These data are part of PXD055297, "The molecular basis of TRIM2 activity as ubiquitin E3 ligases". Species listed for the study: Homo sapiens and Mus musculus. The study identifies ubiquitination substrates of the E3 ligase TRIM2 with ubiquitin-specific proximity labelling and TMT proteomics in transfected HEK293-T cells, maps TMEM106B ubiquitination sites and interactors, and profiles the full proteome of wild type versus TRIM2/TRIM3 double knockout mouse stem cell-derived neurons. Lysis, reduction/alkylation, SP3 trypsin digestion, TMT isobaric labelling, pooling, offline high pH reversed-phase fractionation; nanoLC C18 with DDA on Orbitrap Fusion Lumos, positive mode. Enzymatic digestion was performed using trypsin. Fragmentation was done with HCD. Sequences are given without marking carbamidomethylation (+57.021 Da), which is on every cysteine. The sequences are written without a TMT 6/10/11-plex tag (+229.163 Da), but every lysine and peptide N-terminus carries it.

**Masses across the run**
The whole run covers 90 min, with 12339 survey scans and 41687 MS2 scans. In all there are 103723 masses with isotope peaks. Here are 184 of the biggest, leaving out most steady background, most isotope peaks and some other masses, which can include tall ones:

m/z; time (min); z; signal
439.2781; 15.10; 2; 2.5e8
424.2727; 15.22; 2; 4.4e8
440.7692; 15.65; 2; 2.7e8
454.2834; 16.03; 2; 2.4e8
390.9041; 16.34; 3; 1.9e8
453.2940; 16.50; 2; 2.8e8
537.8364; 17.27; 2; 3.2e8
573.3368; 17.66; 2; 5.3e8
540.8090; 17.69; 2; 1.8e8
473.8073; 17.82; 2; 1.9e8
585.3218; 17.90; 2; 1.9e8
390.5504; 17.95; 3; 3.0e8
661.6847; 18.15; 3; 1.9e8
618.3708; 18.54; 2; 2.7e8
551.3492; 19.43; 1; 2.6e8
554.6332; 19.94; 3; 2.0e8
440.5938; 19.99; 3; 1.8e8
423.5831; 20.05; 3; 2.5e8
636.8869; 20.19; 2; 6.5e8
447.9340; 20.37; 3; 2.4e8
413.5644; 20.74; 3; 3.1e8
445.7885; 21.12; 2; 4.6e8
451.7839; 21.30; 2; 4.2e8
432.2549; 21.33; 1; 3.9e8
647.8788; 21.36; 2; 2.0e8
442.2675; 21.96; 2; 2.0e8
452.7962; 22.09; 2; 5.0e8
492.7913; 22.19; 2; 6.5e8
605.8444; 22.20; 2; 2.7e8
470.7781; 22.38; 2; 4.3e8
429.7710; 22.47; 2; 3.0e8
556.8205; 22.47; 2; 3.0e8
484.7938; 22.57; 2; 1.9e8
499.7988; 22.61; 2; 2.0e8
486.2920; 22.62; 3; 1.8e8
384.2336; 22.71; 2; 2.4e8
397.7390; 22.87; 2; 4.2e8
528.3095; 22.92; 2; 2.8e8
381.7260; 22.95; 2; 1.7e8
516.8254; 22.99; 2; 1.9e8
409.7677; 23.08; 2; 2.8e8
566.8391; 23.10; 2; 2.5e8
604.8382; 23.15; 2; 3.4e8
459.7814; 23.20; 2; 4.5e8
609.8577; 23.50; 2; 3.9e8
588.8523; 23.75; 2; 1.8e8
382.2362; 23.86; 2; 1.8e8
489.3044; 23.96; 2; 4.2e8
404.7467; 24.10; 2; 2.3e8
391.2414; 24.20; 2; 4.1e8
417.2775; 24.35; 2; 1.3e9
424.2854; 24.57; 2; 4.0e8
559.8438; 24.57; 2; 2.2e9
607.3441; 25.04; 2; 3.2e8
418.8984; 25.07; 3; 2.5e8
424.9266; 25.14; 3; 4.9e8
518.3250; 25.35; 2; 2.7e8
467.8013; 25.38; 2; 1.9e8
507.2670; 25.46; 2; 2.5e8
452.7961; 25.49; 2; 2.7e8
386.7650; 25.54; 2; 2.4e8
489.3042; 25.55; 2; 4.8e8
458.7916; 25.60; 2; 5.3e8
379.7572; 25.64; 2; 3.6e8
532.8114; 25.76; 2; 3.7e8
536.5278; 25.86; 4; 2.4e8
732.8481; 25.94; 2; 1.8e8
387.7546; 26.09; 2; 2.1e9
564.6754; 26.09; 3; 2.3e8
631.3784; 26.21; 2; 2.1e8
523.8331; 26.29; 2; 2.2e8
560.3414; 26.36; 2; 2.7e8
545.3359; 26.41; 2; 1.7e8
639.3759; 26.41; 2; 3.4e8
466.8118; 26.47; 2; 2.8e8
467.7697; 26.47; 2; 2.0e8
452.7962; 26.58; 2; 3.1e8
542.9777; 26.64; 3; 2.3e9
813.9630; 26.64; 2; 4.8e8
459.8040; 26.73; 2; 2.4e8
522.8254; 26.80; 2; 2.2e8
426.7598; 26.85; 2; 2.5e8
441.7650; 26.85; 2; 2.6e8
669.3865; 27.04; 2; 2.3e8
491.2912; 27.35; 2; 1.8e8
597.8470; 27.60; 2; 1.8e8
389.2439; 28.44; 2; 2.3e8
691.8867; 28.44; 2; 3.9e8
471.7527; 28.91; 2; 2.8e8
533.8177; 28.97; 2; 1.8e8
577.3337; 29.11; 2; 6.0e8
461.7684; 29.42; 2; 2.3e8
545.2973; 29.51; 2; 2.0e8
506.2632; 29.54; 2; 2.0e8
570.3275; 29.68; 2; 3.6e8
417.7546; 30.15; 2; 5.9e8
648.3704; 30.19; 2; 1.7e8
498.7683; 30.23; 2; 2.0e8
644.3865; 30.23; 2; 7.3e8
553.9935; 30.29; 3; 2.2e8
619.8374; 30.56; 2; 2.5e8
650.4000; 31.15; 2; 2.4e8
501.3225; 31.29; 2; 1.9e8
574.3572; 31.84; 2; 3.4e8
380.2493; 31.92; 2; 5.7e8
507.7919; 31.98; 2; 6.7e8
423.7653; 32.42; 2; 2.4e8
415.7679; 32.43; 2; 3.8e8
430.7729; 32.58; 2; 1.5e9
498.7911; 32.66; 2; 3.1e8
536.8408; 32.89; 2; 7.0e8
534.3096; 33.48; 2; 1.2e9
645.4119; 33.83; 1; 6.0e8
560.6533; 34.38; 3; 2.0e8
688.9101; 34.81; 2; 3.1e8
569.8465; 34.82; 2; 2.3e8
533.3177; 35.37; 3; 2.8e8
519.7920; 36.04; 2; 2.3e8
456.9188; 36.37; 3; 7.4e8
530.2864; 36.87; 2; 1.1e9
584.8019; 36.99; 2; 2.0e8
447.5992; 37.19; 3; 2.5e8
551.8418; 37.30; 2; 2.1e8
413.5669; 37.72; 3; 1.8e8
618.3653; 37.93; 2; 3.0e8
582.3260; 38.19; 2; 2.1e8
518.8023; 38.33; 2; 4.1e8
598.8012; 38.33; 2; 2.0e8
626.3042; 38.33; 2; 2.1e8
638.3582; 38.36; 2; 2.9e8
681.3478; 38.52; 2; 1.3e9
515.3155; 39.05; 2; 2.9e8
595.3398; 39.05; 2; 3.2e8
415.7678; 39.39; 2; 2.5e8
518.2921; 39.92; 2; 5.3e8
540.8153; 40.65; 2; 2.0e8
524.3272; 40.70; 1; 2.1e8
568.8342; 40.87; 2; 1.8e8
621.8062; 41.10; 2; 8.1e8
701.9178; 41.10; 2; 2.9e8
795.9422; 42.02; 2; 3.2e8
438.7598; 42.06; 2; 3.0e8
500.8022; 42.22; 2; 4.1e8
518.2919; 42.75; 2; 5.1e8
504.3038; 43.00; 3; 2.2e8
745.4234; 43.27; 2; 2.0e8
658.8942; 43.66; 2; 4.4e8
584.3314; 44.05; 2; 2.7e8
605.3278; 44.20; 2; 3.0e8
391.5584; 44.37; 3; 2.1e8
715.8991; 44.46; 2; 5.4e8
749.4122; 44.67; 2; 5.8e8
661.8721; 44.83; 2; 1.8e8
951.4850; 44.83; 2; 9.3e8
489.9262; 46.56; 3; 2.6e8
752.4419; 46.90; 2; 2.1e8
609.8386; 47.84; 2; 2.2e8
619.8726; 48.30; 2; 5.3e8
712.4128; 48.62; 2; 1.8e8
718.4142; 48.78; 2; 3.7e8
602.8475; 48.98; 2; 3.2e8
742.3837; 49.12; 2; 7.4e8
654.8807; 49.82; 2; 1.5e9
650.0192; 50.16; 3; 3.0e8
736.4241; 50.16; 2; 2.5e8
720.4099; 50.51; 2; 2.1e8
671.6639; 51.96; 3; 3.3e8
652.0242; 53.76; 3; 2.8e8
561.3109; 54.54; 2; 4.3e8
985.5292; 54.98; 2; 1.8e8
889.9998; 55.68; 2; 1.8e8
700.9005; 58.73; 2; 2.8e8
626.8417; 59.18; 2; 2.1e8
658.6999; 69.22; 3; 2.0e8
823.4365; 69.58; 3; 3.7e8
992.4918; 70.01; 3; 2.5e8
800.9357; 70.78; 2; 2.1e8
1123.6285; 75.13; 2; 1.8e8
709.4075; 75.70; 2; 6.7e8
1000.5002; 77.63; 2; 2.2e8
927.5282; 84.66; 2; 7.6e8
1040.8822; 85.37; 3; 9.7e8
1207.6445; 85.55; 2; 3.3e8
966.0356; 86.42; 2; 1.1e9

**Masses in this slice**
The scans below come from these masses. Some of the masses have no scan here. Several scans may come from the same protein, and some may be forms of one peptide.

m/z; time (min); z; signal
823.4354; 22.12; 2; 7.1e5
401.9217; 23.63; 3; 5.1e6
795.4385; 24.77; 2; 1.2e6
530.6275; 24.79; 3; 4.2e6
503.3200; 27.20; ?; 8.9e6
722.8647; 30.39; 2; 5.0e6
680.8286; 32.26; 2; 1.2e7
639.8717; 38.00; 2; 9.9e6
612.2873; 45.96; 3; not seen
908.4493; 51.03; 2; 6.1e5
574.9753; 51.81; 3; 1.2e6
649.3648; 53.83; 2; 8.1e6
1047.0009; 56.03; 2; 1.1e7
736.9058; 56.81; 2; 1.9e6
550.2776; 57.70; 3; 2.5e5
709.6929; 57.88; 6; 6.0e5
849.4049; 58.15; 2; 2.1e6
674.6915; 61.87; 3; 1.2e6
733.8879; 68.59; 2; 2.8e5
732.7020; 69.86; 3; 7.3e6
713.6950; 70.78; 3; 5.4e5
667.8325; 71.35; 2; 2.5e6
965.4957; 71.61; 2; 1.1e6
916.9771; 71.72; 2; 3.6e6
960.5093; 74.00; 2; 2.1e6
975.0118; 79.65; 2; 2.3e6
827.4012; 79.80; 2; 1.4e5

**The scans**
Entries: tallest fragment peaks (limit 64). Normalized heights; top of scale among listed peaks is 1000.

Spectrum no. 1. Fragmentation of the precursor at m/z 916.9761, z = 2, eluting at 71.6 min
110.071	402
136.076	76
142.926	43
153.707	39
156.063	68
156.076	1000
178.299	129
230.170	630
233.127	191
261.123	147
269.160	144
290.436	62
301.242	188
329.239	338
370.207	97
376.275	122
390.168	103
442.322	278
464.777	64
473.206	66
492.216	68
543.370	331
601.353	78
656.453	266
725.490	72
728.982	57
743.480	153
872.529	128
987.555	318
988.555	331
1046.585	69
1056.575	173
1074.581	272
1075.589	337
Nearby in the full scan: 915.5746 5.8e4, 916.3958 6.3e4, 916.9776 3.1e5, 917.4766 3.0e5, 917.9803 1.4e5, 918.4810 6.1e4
Peptide call: VLTLSEDSPYETLH, probability 99%
Fragment assignments: {"156.08": "y1 +H", "269.16": "y2 +L", "370.21": "y3 +T", "329.24": "b1 +V", "442.32": "b2 +L", "543.37": "b3 +T", "656.45": "b4 +L", "743.48": "b5 +S", "872.53": "b6 +E", "987.56": "b7 +D", "1074.58": "b8 +S", "1056.58": "b8-H2O", "301.24": "a1", "1046.59": "a8", "233.13": "int(PY-CO)", "261.12": "int(PY)", "390.17": "int(PYE)", "110.07": "imm(H)", "136.08": "imm(Y)", "230.17": "tag ion", "988.56": "b7 isotope", "1075.59": "b8 isotope"}

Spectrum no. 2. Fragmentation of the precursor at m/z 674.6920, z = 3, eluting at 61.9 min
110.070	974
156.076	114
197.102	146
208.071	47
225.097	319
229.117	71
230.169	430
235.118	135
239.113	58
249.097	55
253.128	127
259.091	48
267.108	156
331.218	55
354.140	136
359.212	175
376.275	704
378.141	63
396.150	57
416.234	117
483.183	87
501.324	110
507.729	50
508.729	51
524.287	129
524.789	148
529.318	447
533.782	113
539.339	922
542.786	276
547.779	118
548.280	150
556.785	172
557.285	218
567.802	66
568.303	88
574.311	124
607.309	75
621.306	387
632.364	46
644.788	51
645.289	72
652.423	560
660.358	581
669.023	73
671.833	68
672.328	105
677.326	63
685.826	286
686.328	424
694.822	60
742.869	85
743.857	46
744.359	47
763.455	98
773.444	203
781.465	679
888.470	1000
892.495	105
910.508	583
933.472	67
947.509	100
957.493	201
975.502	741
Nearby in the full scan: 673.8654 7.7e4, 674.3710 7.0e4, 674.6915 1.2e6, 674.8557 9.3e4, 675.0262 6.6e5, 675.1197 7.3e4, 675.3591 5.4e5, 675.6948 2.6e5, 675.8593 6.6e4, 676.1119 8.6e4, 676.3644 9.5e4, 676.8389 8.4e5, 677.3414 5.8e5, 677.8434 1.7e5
Peptide call: EGLMLDSHEELYK, probability 99%
Fragment assignments: {"376.28": "y1 +K", "539.34": "y2 +Y", "652.42": "y3 +L", "781.47": "y4 +E", "910.51": "y5 +E", "524.29": "y6(2+) +H", "567.80": "y7(2+) +S", "359.21": "b1 +E", "416.23": "b2 +G", "529.32": "b3 +L", "660.36": "b4 +M", "773.44": "b5 +L", "888.47": "b6 +D", "975.50": "b7 +S", "556.79": "b8(2+) +H", "621.31": "b9(2+) +E", "685.83": "b10(2+) +E", "763.46": "y4-H2O", "892.50": "y5-H2O", "957.49": "b7-H2O", "547.78": "b8-H2O(2+)", "331.22": "a1", "501.32": "a3", "632.36": "a4", "947.51": "a7", "669.02": "precursor-NH3(3+)", "197.10": "int(SH-CO)", "225.10": "int(SH)", "229.12": "int(LD)", "239.11": "int(HE-CO)", "249.10": "int(HE-H2O)", "259.09": "int(EE)", "267.11": "int(HE)", "354.14": "int(SHE)", "378.14": "int(HEE-H2O)", "396.15": "int(HEE)", "483.18": "int(SHEE)", "110.07": "imm(H)", "230.17": "tag ion", "524.79": "y6(2+) isotope", "548.28": "b8-H2O(2+) isotope", "557.29": "b8(2+) isotope", "568.30": "y7(2+) isotope", "686.33": "b10(2+) isotope"}

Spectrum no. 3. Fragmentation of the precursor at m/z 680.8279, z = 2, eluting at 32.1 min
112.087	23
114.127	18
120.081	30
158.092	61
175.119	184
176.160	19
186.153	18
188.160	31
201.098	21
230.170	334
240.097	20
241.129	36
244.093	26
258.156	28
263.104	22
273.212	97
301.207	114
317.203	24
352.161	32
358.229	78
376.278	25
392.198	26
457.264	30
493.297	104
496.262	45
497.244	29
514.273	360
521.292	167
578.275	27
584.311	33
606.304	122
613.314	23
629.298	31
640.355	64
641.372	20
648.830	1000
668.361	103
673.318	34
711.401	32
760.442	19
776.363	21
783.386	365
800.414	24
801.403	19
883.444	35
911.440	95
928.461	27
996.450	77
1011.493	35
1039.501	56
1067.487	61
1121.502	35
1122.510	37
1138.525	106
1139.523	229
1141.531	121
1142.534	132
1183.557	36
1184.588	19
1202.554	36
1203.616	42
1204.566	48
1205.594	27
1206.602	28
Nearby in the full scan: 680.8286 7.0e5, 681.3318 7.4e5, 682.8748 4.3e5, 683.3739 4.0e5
Peptide call: AGYFDQQM[+15.9949]R, probability 99%
Fragment assignments: {"175.12": "y1 +R", "578.28": "y4 +QQM[+15.9949]", "301.21": "b1 +A", "358.23": "b2 +G", "521.29": "b3 +Y", "668.36": "b4 +F", "783.39": "b5 +D", "911.44": "b6 +Q", "1039.50": "b7 +Q", "158.09": "y1-NH3", "258.16": "y2-CH4SO", "514.27": "y4-CH4SO", "629.30": "y5-CH4SO", "776.36": "y6-CH4SO", "996.45": "y8-CH4SO", "273.21": "a1", "493.30": "a3", "648.83": "precursor-CH4SO(2+)", "112.09": "imm(R-NH3)", "120.08": "imm(F)", "230.17": "tag ion"}

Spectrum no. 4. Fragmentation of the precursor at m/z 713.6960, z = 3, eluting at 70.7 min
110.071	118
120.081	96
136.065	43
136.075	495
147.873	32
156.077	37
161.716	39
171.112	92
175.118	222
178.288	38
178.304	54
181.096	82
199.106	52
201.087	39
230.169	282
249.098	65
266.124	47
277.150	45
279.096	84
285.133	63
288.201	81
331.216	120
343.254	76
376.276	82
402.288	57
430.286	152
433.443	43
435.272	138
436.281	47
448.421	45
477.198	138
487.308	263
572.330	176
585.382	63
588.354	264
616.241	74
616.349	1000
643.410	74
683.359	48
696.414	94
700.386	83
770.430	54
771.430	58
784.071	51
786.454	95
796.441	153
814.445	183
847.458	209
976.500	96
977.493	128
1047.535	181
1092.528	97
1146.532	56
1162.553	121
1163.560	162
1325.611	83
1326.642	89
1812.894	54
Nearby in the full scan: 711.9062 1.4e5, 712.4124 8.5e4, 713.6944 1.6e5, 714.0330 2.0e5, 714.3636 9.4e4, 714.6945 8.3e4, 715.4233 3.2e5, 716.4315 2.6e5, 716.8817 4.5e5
Peptide call: TVGEPTYDAEFQHFLR, probability 99%
Fragment assignments: {"175.12": "y1 +R", "288.20": "y2 +L", "435.27": "y3 +F", "572.33": "y4 +H", "700.39": "y5 +Q", "847.46": "y6 +F", "976.50": "y7 +E", "1047.54": "y8 +A", "1162.55": "y9 +D", "1325.61": "y10 +Y", "331.22": "b1 +T", "430.29": "b2 +V", "487.31": "b3 +G", "616.35": "b4 +E", "814.45": "b6 +PT", "1092.53": "b8 +YD", "1163.56": "b9 +A", "683.36": "y5-NH3", "796.44": "b6-H2O", "402.29": "a2", "588.35": "a4", "786.45": "a6", "171.11": "int(PT-CO)", "181.10": "int(PT-H2O)", "199.11": "int(PT)", "201.09": "int(AE)", "266.12": "int(QH)", "279.10": "int(YD)", "285.13": "int(HF)", "477.20": "int(PTYD)", "110.07": "imm(H)", "120.08": "imm(F)", "136.08": "imm(Y)", "230.17": "tag ion"}

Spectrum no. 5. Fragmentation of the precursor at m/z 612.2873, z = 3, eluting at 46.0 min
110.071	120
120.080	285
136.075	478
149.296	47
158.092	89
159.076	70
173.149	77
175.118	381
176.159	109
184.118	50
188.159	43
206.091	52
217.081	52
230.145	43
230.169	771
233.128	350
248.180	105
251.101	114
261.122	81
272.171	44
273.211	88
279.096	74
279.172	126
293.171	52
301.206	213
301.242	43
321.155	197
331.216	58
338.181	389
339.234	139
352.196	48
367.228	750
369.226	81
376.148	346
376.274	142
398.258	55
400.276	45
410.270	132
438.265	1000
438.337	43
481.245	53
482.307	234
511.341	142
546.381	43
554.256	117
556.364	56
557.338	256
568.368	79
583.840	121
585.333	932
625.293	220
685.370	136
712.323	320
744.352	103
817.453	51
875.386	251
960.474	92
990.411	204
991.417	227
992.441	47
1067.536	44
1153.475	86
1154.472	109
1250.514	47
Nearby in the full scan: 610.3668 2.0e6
Peptide call: HAFPYDYSASEYR, probability 90%
Fragment assignments: {"175.12": "y1 +R", "338.18": "y2 +Y", "554.26": "y4 +SE", "625.29": "y5 +A", "712.32": "y6 +S", "875.39": "y7 +Y", "990.41": "y8 +D", "1153.48": "y9 +Y", "367.23": "b1 +H", "184.12": "b1(2+)", "438.27": "b2 +A", "585.33": "b3 +F", "293.17": "b3(2+)", "960.47": "b6 +PYD", "158.09": "y1-NH3", "321.16": "y2-NH3", "339.23": "a1", "410.27": "a2", "557.34": "a3", "159.08": "int(SA)", "217.08": "int(SE)", "233.13": "int(PY-CO)", "251.10": "int(YS)", "261.12": "int(PY)", "279.10": "int(YD)", "376.15": "int(PYD)", "110.07": "imm(H)", "120.08": "imm(F)", "136.08": "imm(Y)", "230.17": "tag ion", "991.42": "y8 isotope", "1154.47": "y9 isotope"}

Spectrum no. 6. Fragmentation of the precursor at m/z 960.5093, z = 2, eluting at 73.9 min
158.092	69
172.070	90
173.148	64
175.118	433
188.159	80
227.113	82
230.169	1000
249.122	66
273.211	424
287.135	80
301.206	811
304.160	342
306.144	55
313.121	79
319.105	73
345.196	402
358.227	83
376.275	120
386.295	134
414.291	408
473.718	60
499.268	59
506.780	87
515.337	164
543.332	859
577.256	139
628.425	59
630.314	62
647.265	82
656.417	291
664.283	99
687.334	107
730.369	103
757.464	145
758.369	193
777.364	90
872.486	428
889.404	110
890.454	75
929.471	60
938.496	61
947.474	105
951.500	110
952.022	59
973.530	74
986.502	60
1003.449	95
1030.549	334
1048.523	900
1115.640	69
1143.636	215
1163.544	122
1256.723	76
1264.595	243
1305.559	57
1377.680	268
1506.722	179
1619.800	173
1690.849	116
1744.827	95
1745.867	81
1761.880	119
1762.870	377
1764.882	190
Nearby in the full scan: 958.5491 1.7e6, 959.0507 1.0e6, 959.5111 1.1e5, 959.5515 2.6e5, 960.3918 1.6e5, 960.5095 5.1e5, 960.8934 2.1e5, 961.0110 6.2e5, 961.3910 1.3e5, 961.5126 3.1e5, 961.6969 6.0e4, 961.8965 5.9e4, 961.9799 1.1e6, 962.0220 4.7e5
Peptide call: ALELTDTGLLSGSEER, probability 99%
Fragment assignments: {"175.12": "y1 +R", "304.16": "y2 +E", "577.26": "y5 +GSE", "664.28": "y6 +S", "777.36": "y7 +L", "890.45": "y8 +L", "947.47": "y9 +G", "1048.52": "y10 +T", "1163.54": "y11 +D", "1264.60": "y12 +T", "1377.68": "y13 +L", "1506.72": "y14 +E", "1619.80": "y15 +L", "301.21": "b1 +A", "414.29": "b2 +L", "543.33": "b3 +E", "656.42": "b4 +L", "757.46": "b5 +T", "872.49": "b6 +D", "973.53": "b7 +T", "1030.55": "b8 +G", "1143.64": "b9 +L", "1256.72": "b10 +L", "1745.87": "b15", "158.09": "y1-NH3", "287.14": "y2-NH3", "647.27": "y6-NH3", "929.47": "y9-H2O", "273.21": "a1", "386.30": "a2", "515.34": "a3", "628.43": "a4", "1115.64": "a9", "951.50": "precursor-H2O(2+)", "230.17": "tag ion"}

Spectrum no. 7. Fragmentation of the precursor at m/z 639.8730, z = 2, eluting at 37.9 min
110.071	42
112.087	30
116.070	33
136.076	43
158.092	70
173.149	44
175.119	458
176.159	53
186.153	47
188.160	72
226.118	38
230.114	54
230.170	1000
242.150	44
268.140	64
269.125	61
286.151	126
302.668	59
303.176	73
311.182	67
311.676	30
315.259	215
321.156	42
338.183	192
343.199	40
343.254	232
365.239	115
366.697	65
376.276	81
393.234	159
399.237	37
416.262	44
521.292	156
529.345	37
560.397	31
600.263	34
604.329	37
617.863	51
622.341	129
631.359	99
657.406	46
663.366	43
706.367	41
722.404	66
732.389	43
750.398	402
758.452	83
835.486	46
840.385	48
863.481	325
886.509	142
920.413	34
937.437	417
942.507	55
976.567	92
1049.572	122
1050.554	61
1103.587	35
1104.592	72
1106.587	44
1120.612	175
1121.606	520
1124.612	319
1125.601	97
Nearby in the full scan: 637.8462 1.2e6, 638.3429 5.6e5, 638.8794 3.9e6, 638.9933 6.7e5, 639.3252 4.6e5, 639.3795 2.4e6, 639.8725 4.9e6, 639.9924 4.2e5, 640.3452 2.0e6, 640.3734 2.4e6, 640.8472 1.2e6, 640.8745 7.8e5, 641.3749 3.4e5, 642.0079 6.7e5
Peptide call: YQTQLIQR, probability 99%
Fragment assignments: {"175.12": "y1 +R", "303.18": "y2 +Q", "416.26": "y3 +I", "529.35": "y4 +L", "657.41": "y5 +Q", "758.45": "y6 +T", "886.51": "y7 +Q", "393.23": "b1 +Y", "521.29": "b2 +Q", "622.34": "b3 +T", "750.40": "b4 +Q", "863.48": "b5 +L", "976.57": "b6 +I", "158.09": "y1-NH3", "286.15": "y2-NH3", "399.24": "y3-NH3", "604.33": "b3-H2O", "732.39": "b4-H2O", "365.24": "a1", "722.40": "a4", "835.49": "a5", "631.36": "precursor-NH3(2+)", "343.20": "int(TQL)", "112.09": "imm(R-NH3)", "136.08": "imm(Y)", "230.17": "tag ion"}

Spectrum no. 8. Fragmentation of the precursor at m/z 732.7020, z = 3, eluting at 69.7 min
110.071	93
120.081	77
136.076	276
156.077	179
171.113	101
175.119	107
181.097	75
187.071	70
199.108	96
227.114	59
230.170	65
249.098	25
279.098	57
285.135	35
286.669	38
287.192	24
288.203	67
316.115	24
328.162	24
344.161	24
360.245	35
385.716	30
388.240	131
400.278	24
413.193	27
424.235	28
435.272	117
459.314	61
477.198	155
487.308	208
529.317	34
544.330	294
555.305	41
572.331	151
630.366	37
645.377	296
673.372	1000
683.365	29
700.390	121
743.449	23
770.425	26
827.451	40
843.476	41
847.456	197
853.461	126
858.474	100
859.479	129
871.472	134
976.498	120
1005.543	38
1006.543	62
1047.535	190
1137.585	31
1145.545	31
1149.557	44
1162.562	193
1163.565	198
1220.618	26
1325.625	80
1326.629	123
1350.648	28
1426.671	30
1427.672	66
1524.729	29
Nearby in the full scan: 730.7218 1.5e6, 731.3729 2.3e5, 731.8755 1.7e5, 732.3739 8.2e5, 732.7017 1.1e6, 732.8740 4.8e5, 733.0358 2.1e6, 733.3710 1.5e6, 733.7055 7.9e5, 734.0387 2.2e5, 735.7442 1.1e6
Against scan 4, this peptide measures about 57.02 Da heavier. Shared peaks include that scan's y3, y4, y5, y6, y7, y8, y9 and y10. Shifted by that mass: that scan's b1 to 388.24 (b2 here), b2 to 487.31 (b3 here), b3 to 544.33 (b4 here), b4 to 673.37 (b5 here), b6 to 871.47 (b7 here).
Peptide call: GTVGEPTYDAEFQHFLR, probability 99%
Fragment assignments: {"175.12": "y1 +R", "288.20": "y2 +L", "435.27": "y3 +F", "572.33": "y4 +H", "286.67": "y4(2+)", "700.39": "y5 +Q", "847.46": "y6 +F", "424.24": "y6(2+)", "976.50": "y7 +E", "1047.54": "y8 +A", "1162.56": "y9 +D", "1325.63": "y10 +Y", "1426.67": "y11 +T", "287.19": "b1 +G", "388.24": "b2 +T", "487.31": "b3 +V", "544.33": "b4 +G", "673.37": "b5 +E", "770.43": "b6 +P", "871.47": "b7 +T", "1149.56": "b9 +YD", "555.31": "y4-NH3", "683.37": "y5-NH3", "1145.55": "y9-NH3", "853.46": "b7-H2O", "360.25": "a2", "459.31": "a3", "645.38": "a5", "843.48": "a7", "171.11": "int(PT-CO)", "181.10": "int(PT-H2O)", "187.07": "int(GE)", "199.11": "int(PT)", "279.10": "int(YD)", "285.14": "int(HF)", "316.12": "int(DAE)", "413.19": "int(FQH)", "477.20": "int(PTYD)", "110.07": "imm(H)", "120.08": "imm(F)", "136.08": "imm(Y)", "230.17": "tag ion", "1163.57": "y9 isotope", "1326.63": "y10 isotope"}

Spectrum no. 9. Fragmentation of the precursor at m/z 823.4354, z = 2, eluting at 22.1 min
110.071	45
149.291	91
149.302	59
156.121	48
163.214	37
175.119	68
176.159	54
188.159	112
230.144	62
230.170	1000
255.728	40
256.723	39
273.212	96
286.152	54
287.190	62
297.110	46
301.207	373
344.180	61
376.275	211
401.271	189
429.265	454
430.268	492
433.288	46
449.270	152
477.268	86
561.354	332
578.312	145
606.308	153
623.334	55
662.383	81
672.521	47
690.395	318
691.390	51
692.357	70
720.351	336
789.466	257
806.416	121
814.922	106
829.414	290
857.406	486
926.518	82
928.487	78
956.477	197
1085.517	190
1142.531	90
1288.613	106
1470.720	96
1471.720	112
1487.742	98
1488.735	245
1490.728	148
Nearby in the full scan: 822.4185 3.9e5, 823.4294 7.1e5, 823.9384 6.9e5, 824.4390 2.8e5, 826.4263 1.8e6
Peptide call: GW[+3.9949]ENHVEGQK, probability 90%
Fragment assignments: {"376.28": "y1 +K", "561.35": "y3 +GQ", "690.40": "y4 +E", "789.47": "y5 +V", "926.52": "y6 +H", "287.19": "b1 +G", "477.27": "b2 +W[+3.9949]", "606.31": "b3 +E", "720.35": "b4 +N", "857.41": "b5 +H", "956.48": "b6 +V", "1085.52": "b7 +E", "1142.53": "b8 +G", "449.27": "a2", "578.31": "a3", "692.36": "a4", "829.41": "a5", "928.49": "a6", "814.92": "precursor-NH3(2+)", "110.07": "imm(H)", "230.17": "tag ion"}

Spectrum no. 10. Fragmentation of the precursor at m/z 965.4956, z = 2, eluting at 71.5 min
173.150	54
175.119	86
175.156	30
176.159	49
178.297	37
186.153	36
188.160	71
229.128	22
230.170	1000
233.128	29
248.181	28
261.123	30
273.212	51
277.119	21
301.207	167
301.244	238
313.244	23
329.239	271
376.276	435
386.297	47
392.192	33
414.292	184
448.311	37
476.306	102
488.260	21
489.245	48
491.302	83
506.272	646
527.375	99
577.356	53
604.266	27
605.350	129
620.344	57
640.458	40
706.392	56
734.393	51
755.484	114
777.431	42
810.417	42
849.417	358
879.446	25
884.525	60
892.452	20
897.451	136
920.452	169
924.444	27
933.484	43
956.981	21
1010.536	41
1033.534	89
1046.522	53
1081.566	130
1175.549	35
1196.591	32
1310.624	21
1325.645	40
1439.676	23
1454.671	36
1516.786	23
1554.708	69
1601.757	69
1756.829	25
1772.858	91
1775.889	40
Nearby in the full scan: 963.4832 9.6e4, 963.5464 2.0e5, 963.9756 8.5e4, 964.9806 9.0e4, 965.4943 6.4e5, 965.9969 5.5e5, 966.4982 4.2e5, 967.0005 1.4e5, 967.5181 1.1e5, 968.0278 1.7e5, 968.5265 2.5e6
Peptide call: VFEEDALSW[+3.9949]EDK, probability 90%
Fragment assignments: {"376.28": "y1 +K", "491.30": "y2 +D", "620.34": "y3 +E", "810.42": "y4 +W[+3.9949]", "897.45": "y5 +S", "1010.54": "y6 +L", "1081.57": "y7 +A", "1196.59": "y8 +D", "1325.65": "y9 +E", "1454.67": "y10 +E", "1601.76": "y11 +F", "329.24": "b1 +V", "476.31": "b2 +F", "605.35": "b3 +E", "734.39": "b4 +E", "849.42": "b5 +D", "920.45": "b6 +A", "1033.53": "b7 +L", "1310.62": "b9 +SW[+3.9949]", "1439.68": "b10 +E", "1554.71": "b11 +D", "879.45": "y5-H2O", "301.24": "a1", "448.31": "a2", "577.36": "a3", "706.39": "a4", "956.98": "precursor-NH3(2+)", "277.12": "int(FE)", "230.17": "tag ion"}

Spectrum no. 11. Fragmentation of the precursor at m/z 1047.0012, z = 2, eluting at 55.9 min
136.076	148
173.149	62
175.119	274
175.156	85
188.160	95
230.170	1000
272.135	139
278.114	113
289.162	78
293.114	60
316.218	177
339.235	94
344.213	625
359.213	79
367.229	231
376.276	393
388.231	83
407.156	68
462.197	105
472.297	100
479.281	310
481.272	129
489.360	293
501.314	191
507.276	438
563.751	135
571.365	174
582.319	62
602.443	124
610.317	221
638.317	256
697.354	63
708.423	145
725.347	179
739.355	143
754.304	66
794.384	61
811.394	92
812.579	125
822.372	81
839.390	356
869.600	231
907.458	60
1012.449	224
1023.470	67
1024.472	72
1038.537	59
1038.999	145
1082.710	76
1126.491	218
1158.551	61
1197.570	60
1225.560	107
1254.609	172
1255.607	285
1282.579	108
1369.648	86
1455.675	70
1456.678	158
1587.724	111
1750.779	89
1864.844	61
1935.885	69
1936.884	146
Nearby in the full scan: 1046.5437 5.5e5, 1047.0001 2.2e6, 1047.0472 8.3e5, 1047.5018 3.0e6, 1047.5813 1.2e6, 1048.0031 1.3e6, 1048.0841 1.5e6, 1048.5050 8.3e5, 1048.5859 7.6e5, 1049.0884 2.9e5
Peptide call: NYMSNPSYNYEIVNR, probability 99%
Fragment assignments: {"175.12": "y1 +R", "289.16": "y2 +N", "388.23": "y3 +V", "501.31": "y4 +I", "907.46": "y7 +NYE", "1254.61": "y10 +PSY", "1455.68": "y12 +SN", "344.21": "b1 +N", "507.28": "b2 +Y", "638.32": "b3 +M", "725.35": "b4 +S", "839.39": "b5 +N", "1023.47": "b7 +PS", "272.14": "y2-NH3", "822.37": "b5-NH3", "1282.58": "b9-H2O", "316.22": "a1", "479.28": "a2", "610.32": "a3", "697.35": "a4", "811.39": "a5", "407.16": "int(NYE)", "462.20": "int(NPSY)", "754.30": "int(PSYNYE)", "136.08": "imm(Y)", "230.17": "tag ion", "1024.47": "b7 isotope"}

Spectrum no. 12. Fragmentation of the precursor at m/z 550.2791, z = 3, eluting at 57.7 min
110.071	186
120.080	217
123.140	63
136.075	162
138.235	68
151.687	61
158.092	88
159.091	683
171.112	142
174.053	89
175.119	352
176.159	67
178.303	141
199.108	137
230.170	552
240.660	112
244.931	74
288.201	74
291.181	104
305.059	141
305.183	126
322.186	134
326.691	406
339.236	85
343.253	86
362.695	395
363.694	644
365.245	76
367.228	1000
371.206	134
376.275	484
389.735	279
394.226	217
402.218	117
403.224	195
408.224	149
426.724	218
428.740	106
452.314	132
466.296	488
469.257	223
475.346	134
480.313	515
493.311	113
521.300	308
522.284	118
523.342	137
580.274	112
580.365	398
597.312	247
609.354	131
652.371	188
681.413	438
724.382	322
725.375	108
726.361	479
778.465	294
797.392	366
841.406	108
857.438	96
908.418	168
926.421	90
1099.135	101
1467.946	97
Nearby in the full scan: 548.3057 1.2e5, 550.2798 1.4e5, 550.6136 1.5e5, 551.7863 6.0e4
Peptide call: HIEDQAEQFFR, probability 99%
Fragment assignments: {"175.12": "y1 +R", "322.19": "y2 +F", "469.26": "y3 +F", "597.31": "y4 +Q", "726.36": "y5 +E", "797.39": "y6 +A", "367.23": "b1 +H", "480.31": "b2 +I", "240.66": "b2(2+)", "609.35": "b3 +E", "305.18": "b3(2+)", "724.38": "b4 +D", "362.70": "b4(2+)", "426.72": "b5(2+) +Q", "158.09": "y1-NH3", "908.42": "y7-NH3", "339.24": "a1", "452.31": "a2", "110.07": "imm(H)", "120.08": "imm(F)", "230.17": "tag ion"}

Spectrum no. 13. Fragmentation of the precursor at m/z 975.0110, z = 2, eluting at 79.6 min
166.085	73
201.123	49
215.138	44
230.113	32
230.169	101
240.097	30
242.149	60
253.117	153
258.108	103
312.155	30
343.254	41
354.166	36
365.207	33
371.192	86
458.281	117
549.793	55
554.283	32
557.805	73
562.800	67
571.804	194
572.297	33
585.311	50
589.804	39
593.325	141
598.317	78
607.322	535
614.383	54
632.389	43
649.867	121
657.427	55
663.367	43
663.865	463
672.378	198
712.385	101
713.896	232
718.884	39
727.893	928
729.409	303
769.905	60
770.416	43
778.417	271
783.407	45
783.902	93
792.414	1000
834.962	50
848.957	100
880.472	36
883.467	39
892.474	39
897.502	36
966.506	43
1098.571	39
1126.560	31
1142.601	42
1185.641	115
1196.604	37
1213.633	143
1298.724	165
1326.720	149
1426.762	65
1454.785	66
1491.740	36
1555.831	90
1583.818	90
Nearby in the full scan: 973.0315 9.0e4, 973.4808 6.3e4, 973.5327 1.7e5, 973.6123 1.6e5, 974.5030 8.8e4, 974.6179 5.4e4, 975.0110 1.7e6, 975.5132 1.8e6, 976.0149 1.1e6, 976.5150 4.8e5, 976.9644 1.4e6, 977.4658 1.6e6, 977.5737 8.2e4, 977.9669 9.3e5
Peptide call: LDRDPASGTALQEISF, probability 99%
Fragment assignments: {"166.09": "y1 +F", "253.12": "y2 +S", "1491.74": "y14", "343.25": "b1 +L", "458.28": "b2 +D", "614.38": "b3 +R", "729.41": "b4 +D", "897.50": "b6 +PA", "1142.60": "b9 +SGT", "571.80": "b9(2+)", "1213.63": "b10 +A", "607.32": "b10(2+)", "1326.72": "b11 +L", "663.87": "b11(2+)", "1454.79": "b12 +Q", "727.89": "b12(2+)", "1583.82": "b13 +E", "792.41": "b13(2+)", "848.96": "b14(2+) +I", "892.47": "b15(2+) +S", "712.39": "b4-NH3", "880.47": "b6-NH3", "562.80": "b9-H2O(2+)", "1196.60": "b10-NH3", "598.32": "b10-H2O(2+)", "718.88": "b12-H2O(2+)", "783.41": "b13-H2O(2+)", "783.90": "b13-NH3(2+)", "883.47": "b15-H2O(2+)", "1185.64": "a10", "1298.72": "a11", "1555.83": "a13", "966.51": "precursor-NH3(2+)", "201.12": "int(IS)", "230.11": "int(GTA)", "240.10": "int(QE-H2O)", "242.15": "int(LQ)", "258.11": "int(QE)", "371.19": "int(LQE)", "230.17": "tag ion"}

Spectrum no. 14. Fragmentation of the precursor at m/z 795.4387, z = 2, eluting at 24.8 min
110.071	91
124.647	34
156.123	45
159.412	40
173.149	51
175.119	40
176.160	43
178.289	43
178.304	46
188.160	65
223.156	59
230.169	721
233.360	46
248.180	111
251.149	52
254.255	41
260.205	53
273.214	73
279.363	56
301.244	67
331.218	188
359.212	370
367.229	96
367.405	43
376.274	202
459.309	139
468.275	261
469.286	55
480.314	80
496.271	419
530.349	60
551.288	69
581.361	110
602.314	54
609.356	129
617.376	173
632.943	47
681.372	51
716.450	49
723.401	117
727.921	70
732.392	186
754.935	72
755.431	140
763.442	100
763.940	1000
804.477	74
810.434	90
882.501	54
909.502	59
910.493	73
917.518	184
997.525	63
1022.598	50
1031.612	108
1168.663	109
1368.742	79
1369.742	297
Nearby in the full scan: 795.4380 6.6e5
Peptide call: EHINSVSAM[+15.9949]K, probability 99%
Fragment assignments: {"376.27": "y1 +K", "681.37": "y4 +SAM[+15.9949]", "359.21": "b1 +E", "496.27": "b2 +H", "609.36": "b3 +I", "723.40": "b4 +N", "810.43": "b5 +S", "909.50": "b6 +V", "530.35": "y3-CH4SO", "716.45": "y5-CH4SO", "331.22": "a1", "468.28": "a2", "581.36": "a3", "763.44": "precursor-CH4SO(2+)", "110.07": "imm(H)", "230.17": "tag ion"}

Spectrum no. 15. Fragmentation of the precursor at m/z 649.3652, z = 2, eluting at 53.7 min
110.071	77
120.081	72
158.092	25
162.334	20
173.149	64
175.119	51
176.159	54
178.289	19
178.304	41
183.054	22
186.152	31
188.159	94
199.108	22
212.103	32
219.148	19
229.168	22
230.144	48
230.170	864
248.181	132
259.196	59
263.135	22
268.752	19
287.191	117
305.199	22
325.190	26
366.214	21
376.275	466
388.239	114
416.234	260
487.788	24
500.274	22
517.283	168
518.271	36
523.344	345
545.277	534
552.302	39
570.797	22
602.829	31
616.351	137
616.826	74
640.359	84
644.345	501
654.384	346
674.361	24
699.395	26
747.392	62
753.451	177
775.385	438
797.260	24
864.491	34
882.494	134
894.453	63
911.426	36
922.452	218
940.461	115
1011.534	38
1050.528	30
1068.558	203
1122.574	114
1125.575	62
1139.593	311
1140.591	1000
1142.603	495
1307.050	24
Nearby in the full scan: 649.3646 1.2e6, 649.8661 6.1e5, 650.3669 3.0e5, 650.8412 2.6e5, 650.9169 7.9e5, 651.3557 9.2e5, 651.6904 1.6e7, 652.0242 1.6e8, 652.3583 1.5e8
Peptide call: GEEVMFK, probability 99%
Fragment assignments: {"376.28": "y1 +K", "523.34": "y2 +F", "654.38": "y3 +M", "753.45": "y4 +V", "882.49": "y5 +E", "1011.53": "y6 +E", "287.19": "b1 +G", "416.23": "b2 +E", "545.28": "b3 +E", "644.35": "b4 +V", "775.39": "b5 +M", "922.45": "b6 +F", "864.49": "y5-H2O", "259.20": "a1", "388.24": "a2", "517.28": "a3", "616.35": "a4", "747.39": "a5", "894.45": "a6", "640.36": "precursor-H2O(2+)", "120.08": "imm(F)", "230.17": "tag ion"}

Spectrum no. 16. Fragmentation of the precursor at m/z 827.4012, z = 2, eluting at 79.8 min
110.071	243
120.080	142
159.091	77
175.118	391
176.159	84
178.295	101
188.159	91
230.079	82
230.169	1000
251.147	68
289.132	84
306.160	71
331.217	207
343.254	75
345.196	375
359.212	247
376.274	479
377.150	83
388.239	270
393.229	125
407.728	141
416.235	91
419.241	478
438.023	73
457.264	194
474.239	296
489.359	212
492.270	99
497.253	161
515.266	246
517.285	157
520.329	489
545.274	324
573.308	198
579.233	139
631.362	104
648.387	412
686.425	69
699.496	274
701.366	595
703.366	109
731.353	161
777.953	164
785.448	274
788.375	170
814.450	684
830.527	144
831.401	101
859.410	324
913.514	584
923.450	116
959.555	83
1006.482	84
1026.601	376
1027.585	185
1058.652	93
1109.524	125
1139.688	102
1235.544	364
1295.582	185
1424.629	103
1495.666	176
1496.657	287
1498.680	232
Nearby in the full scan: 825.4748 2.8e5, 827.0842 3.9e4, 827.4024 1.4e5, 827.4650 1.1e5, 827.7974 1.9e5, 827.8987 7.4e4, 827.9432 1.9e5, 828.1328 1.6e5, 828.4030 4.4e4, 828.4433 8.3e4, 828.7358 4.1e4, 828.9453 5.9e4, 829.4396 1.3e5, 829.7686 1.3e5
Peptide call: EGEWGAFNDIMR, probability 99%
Fragment assignments: {"175.12": "y1 +R", "306.16": "y2 +M", "419.24": "y3 +I", "923.45": "y8", "1109.52": "y9 +W", "1295.58": "y11 +GE", "359.21": "b1 +E", "416.24": "b2 +G", "545.27": "b3 +E", "731.35": "b4 +W", "788.38": "b5 +G", "859.41": "b6 +A", "1006.48": "b7 +F", "1235.54": "b9 +ND", "289.13": "y2-NH3", "331.22": "a1", "388.24": "a2", "517.29": "a3", "120.08": "imm(F)", "159.09": "imm(W)", "230.17": "tag ion"}

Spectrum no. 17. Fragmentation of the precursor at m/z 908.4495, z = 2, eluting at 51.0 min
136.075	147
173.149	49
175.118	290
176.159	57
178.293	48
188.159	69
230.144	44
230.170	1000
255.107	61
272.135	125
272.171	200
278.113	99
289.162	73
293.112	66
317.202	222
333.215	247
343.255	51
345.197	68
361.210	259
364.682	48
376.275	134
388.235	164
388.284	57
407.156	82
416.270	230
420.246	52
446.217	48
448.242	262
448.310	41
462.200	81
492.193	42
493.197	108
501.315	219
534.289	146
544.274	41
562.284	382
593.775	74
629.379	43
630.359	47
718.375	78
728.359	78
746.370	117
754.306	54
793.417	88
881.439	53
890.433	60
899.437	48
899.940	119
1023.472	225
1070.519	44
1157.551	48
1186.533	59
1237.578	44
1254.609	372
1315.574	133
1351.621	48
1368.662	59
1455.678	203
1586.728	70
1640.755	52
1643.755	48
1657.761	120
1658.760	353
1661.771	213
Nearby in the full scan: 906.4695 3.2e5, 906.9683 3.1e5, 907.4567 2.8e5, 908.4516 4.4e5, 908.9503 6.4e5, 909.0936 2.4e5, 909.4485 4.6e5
Compared with scan 11, the neutral mass is about 277.10 Da lighter. Shared peaks include that scan's y1, y2, y3, y4, y10 and y12. Shifted by that mass: that scan's b3 to 361.21 (b1 here), b4 to 448.24 (b2 here), b5 to 562.28 (b3 here), b7 to 746.37 (b5 here), y7 to 630.36 (y5 here).
Peptide call: MSNPSYNYEIVNR, probability 99%
Fragment assignments: {"175.12": "y1 +R", "289.16": "y2 +N", "388.24": "y3 +V", "501.32": "y4 +I", "630.36": "y5 +E", "793.42": "y6 +Y", "1070.52": "y8 +YN", "1157.55": "y9 +S", "1254.61": "y10 +P", "1368.66": "y11 +N", "1455.68": "y12 +S", "728.36": "y12(2+)", "361.21": "b1 +M", "448.24": "b2 +S", "562.28": "b3 +N", "746.37": "b5 +PS", "1023.47": "b7 +YN", "1186.53": "b8 +Y", "1315.57": "b9 +E", "272.14": "y2-NH3", "890.43": "y7-NH3", "1237.58": "y10-NH3", "1351.62": "y11-NH3", "544.27": "b3-H2O", "333.22": "a1", "420.25": "a2", "534.29": "a3", "718.38": "a5", "899.44": "precursor-H2O(2+)", "899.94": "precursor-NH3(2+)", "278.11": "int(YN)", "293.11": "int(YE)", "407.16": "int(NYE)", "462.20": "int(NPSY)", "754.31": "int(PSYNYE)", "136.08": "imm(Y)", "230.17": "tag ion"}

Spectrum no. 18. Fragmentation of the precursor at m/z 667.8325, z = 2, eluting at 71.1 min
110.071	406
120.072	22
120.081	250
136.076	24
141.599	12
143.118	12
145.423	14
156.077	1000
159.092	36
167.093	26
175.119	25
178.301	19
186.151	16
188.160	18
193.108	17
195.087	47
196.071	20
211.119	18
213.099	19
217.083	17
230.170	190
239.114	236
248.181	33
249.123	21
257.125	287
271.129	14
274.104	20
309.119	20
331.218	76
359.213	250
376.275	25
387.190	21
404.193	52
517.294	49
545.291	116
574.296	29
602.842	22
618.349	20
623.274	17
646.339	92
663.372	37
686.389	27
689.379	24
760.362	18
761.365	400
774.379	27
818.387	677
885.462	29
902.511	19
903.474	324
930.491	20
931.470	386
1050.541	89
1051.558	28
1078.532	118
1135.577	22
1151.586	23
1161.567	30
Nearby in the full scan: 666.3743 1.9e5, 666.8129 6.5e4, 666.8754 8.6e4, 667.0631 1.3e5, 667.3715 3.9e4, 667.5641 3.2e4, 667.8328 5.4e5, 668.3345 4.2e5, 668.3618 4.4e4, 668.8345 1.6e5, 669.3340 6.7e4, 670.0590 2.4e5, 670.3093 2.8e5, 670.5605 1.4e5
Peptide call: EWTDGLFTH, probability 99%
Fragment assignments: {"156.08": "y1 +H", "257.13": "y2 +T", "404.19": "y3 +F", "574.30": "y5 +GL", "359.21": "b1 +E", "545.29": "b2 +W", "646.34": "b3 +T", "761.37": "b4 +D", "818.39": "b5 +G", "931.47": "b6 +L", "1078.53": "b7 +F", "239.11": "y2-H2O", "1161.57": "b8-H2O", "331.22": "a1", "517.29": "a2", "618.35": "a3", "903.47": "a6", "1050.54": "a7", "217.08": "int(TD)", "249.12": "int(FT)", "274.10": "int(TDG)", "387.19": "int(TDGL)", "110.07": "imm(H)", "120.08": "imm(F)", "159.09": "imm(W)", "230.17": "tag ion"}

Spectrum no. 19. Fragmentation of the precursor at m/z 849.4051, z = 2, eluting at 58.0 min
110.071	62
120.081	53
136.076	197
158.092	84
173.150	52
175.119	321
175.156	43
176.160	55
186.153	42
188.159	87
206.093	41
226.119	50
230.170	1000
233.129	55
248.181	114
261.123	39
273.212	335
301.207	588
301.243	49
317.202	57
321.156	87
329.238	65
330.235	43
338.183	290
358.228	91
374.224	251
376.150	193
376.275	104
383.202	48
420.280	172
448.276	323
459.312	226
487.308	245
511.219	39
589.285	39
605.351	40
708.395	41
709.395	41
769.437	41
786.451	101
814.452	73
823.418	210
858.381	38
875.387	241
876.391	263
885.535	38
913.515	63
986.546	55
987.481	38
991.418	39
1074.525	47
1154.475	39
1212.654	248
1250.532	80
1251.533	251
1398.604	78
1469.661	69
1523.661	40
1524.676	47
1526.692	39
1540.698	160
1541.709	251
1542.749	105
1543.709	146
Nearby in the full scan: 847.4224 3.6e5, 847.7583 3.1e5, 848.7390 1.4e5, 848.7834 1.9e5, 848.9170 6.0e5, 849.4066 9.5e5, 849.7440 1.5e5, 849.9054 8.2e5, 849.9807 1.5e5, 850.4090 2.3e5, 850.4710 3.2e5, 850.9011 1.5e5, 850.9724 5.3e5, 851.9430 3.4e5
Compared with scan 5, the neutral mass is about 137.04 Da lighter. Shared peaks include that scan's y1, y2 and y7. Moved by the same mass: that scan's b6 to 823.42 (b5 here).
Peptide call: AFPYDYSASEYR, probability 99%
Fragment assignments: {"175.12": "y1 +R", "338.18": "y2 +Y", "875.39": "y7", "1250.53": "y10 +PYD", "301.21": "b1 +A", "448.28": "b2 +F", "708.40": "b4 +PY", "823.42": "b5 +D", "158.09": "y1-NH3", "321.16": "y2-NH3", "273.21": "a1", "420.28": "a2", "376.15": "int(PYD)", "120.08": "imm(F)", "136.08": "imm(Y)", "230.17": "tag ion", "876.39": "y7 isotope"}

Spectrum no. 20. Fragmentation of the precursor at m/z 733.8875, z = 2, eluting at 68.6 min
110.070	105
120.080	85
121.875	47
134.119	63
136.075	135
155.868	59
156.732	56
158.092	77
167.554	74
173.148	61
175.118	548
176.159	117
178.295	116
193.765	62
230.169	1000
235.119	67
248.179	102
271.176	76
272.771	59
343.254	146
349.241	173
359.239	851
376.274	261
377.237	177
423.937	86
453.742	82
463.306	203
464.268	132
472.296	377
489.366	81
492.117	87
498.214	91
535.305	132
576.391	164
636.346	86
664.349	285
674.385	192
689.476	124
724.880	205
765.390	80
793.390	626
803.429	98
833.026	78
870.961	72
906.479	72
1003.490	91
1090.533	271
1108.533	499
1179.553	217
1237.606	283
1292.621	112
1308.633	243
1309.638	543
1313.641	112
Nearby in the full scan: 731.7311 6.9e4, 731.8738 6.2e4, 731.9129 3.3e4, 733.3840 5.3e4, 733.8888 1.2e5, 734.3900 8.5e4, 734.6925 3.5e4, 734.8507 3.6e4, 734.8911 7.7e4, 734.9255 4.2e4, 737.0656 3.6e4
Peptide call: FSAEEISDAIR, probability 99%
Fragment assignments: {"175.12": "y1 +R", "359.24": "y3 +AI", "674.39": "y6 +ISD", "803.43": "y7 +E", "1090.53": "y10 +SAE", "377.24": "b1 +F", "464.27": "b2 +S", "535.31": "b3 +A", "664.35": "b4 +E", "793.39": "b5 +E", "906.48": "b6 +I", "1108.53": "b8 +SD", "158.09": "y1-NH3", "271.18": "y2-NH3", "349.24": "a1", "765.39": "a5", "724.88": "precursor-H2O(2+)", "120.08": "imm(F)", "230.17": "tag ion"}

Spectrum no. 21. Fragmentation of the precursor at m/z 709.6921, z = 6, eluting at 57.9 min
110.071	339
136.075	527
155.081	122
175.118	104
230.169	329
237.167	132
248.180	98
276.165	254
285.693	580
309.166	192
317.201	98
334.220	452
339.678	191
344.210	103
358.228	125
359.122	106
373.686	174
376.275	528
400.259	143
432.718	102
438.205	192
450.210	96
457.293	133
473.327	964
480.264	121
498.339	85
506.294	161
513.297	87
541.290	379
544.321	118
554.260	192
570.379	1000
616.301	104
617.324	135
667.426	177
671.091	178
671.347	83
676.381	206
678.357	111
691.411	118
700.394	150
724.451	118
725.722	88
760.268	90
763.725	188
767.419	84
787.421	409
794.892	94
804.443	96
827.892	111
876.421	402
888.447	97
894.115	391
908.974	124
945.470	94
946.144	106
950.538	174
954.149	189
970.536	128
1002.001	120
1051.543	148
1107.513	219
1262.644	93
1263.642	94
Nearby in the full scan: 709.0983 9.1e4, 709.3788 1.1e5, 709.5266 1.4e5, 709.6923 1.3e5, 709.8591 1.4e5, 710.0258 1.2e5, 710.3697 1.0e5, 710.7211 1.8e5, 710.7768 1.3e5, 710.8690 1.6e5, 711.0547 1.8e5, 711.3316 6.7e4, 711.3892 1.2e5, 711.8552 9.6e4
Peptide call: SSHHWGADVRPELKDDLYDPTYQDDEGPPPK selected as M+1, probability 90%
Fragment assignments: {"376.28": "y1 +K", "473.33": "y2 +P", "237.17": "y2(2+)", "570.38": "y3 +P", "285.69": "y3(2+)", "667.43": "y4 +P", "334.22": "y4(2+)", "724.45": "y5 +G", "317.20": "b1 +S", "541.29": "b3 +SH", "339.68": "b4(2+) +H", "432.72": "b5(2+) +W", "1107.51": "b8 +GAD", "554.26": "b8(2+)", "794.89": "b12(2+)", "763.73": "b16(3+)", "894.12": "b19(3+) +LYD", "513.30": "a3", "155.08": "int(GP)", "110.07": "imm(H)", "136.08": "imm(Y)", "230.17": "tag ion"}

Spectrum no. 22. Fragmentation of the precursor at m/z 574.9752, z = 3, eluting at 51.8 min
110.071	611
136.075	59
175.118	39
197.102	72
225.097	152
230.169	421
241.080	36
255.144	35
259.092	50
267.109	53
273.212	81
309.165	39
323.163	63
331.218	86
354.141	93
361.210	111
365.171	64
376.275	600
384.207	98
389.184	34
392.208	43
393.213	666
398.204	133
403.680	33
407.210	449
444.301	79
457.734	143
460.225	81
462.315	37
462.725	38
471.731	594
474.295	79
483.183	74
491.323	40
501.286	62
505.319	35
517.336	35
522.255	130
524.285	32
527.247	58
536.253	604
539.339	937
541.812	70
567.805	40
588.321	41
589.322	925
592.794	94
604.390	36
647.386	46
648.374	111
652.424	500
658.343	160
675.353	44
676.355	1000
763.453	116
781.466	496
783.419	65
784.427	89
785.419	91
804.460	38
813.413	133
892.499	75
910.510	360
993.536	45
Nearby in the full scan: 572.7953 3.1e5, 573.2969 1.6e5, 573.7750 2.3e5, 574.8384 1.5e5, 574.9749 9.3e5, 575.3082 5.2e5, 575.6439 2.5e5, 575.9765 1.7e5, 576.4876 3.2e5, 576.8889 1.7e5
Against scan 2, this peptide measures about 299.15 Da lighter. Shared peaks include that scan's y1, y2, y3, y4, y5, y6(2+) and y7(2+). Shifted by that mass, divided by the ion's charge: that scan's b4 to 361.21 (b1 here), b5 to 474.30 (b2 here), b6 to 589.32 (b3 here), b7 to 676.36 (b4 here), b8(2+) to 407.21 (b5(2+) here).
Peptide call: MLDSHEELYK, probability 99%
Fragment assignments: {"376.28": "y1 +K", "539.34": "y2 +Y", "652.42": "y3 +L", "781.47": "y4 +E", "910.51": "y5 +E", "524.29": "y6(2+) +H", "567.81": "y7(2+) +S", "361.21": "b1 +M", "474.30": "b2 +L", "589.32": "b3 +D", "676.36": "b4 +S", "813.41": "b5 +H", "407.21": "b5(2+)", "471.73": "b6(2+) +E", "536.25": "b7(2+) +E", "592.79": "b8(2+) +L", "763.45": "y4-H2O", "892.50": "y5-H2O", "658.34": "b4-H2O", "398.20": "b5-H2O(2+)", "462.73": "b6-H2O(2+)", "527.25": "b7-H2O(2+)", "785.42": "a5", "197.10": "int(SH-CO)", "225.10": "int(SH)", "241.08": "int(EE-H2O)", "259.09": "int(EE)", "267.11": "int(HE)", "354.14": "int(SHE)", "483.18": "int(SHEE)", "110.07": "imm(H)", "136.08": "imm(Y)", "230.17": "tag ion"}

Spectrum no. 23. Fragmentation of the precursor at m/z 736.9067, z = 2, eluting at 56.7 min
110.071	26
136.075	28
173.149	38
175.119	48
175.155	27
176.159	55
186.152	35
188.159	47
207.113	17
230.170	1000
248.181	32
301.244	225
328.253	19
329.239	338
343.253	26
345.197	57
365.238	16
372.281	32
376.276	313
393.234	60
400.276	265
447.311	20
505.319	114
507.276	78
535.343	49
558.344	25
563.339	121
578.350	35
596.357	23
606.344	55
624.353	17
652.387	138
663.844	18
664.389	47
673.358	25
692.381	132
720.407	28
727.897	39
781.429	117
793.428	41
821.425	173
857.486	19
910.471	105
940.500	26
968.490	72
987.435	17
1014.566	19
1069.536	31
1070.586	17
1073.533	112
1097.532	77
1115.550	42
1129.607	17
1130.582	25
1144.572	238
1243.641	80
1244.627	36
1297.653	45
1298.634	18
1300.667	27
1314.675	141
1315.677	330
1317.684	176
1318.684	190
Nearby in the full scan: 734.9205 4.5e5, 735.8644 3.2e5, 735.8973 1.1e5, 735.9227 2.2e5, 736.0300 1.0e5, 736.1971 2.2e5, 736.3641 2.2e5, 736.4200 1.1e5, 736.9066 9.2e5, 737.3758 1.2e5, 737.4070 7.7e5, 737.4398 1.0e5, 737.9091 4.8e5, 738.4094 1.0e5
Peptide call: VAYEEFEK, probability 99%
Fragment assignments: {"376.28": "y1 +K", "505.32": "y2 +E", "652.39": "y3 +F", "781.43": "y4 +E", "910.47": "y5 +E", "1073.53": "y6 +Y", "1144.57": "y7 +A", "329.24": "b1 +V", "400.28": "b2 +A", "563.34": "b3 +Y", "692.38": "b4 +E", "821.43": "b5 +E", "968.49": "b6 +F", "1097.53": "b7 +E", "301.24": "a1", "372.28": "a2", "535.34": "a3", "664.39": "a4", "793.43": "a5", "940.50": "a6", "1069.54": "a7", "727.90": "precursor-H2O(2+)", "136.08": "imm(Y)", "230.17": "tag ion"}

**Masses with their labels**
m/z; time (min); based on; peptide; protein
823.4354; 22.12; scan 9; GW[+3.9949]ENHVEGQK; Dync1h1
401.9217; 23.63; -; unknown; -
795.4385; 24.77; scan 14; EHINSVSAM[+15.9949]K; Dync1h1
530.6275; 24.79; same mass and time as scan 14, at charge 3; EHINSVSAM[+15.9949]K; Dync1h1
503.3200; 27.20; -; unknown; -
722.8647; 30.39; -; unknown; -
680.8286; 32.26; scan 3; AGYFDQQM[+15.9949]R; Dync1h1
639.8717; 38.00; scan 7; YQTQLIQR; Dync1h1
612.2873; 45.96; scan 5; HAFPYDYSASEYR; Scd2 (or a close relative)
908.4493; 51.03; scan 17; MSNPSYNYEIVNR; Dync1h1
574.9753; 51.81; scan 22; MLDSHEELYK; Dync1h1
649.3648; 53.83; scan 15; GEEVMFK; Dync1h1
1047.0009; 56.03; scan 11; NYMSNPSYNYEIVNR; Dync1h1
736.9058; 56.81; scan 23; VAYEEFEK; Dync1h1
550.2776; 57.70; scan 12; HIEDQAEQFFR; Pigk
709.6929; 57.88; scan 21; SSHHWGADVRPELKDDLYDPTYQDDEGPPPK selected as M+1; Scd2
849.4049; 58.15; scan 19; AFPYDYSASEYR; Scd2 (or a close relative)
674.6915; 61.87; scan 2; EGLMLDSHEELYK; Dync1h1
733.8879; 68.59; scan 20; FSAEEISDAIR; Dync1h1
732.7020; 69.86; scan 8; GTVGEPTYDAEFQHFLR; Dync1h1
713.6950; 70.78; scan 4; TVGEPTYDAEFQHFLR; Dync1h1
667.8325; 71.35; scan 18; EWTDGLFTH; Dync1h1
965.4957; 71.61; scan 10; VFEEDALSW[+3.9949]EDK; Dync1h1
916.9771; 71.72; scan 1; VLTLSEDSPYETLH; Dync1h1
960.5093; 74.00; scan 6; ALELTDTGLLSGSEER; Dync1h1
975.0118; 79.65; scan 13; LDRDPASGTALQEISF; Dync1h1
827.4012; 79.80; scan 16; EGEWGAFNDIMR; Dync1h1

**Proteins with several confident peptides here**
- Scans 1, 2, 3, 4, 6, 7, 8, 9, 10, 11, 13, 14, 15, 16, 17, 18, 20, 22 and 23: 19 peptides of Cytoplasmic dynein 1 heavy chain 1 (Dync1h1, Q9JHU4). These scans cover residues 135-148, 260-275, 402-409, 602-609, 670-679, 1213-1224, 1301-1316, 1497-1506, 1513-1524, 1679-1685, 2272-2280, 3038-3050, 3352-3362, 3368-3382, 3515-3523 and 3892-3908 of its 4644 residues.
- Scans 5, 19 and 21: 3 peptides of Stearoyl-CoA desaturase 2 (Scd2, P13011). These scans cover residues 37-67 and 301-313 of its 358 residues. 2 of the peptides could also come from a close relative.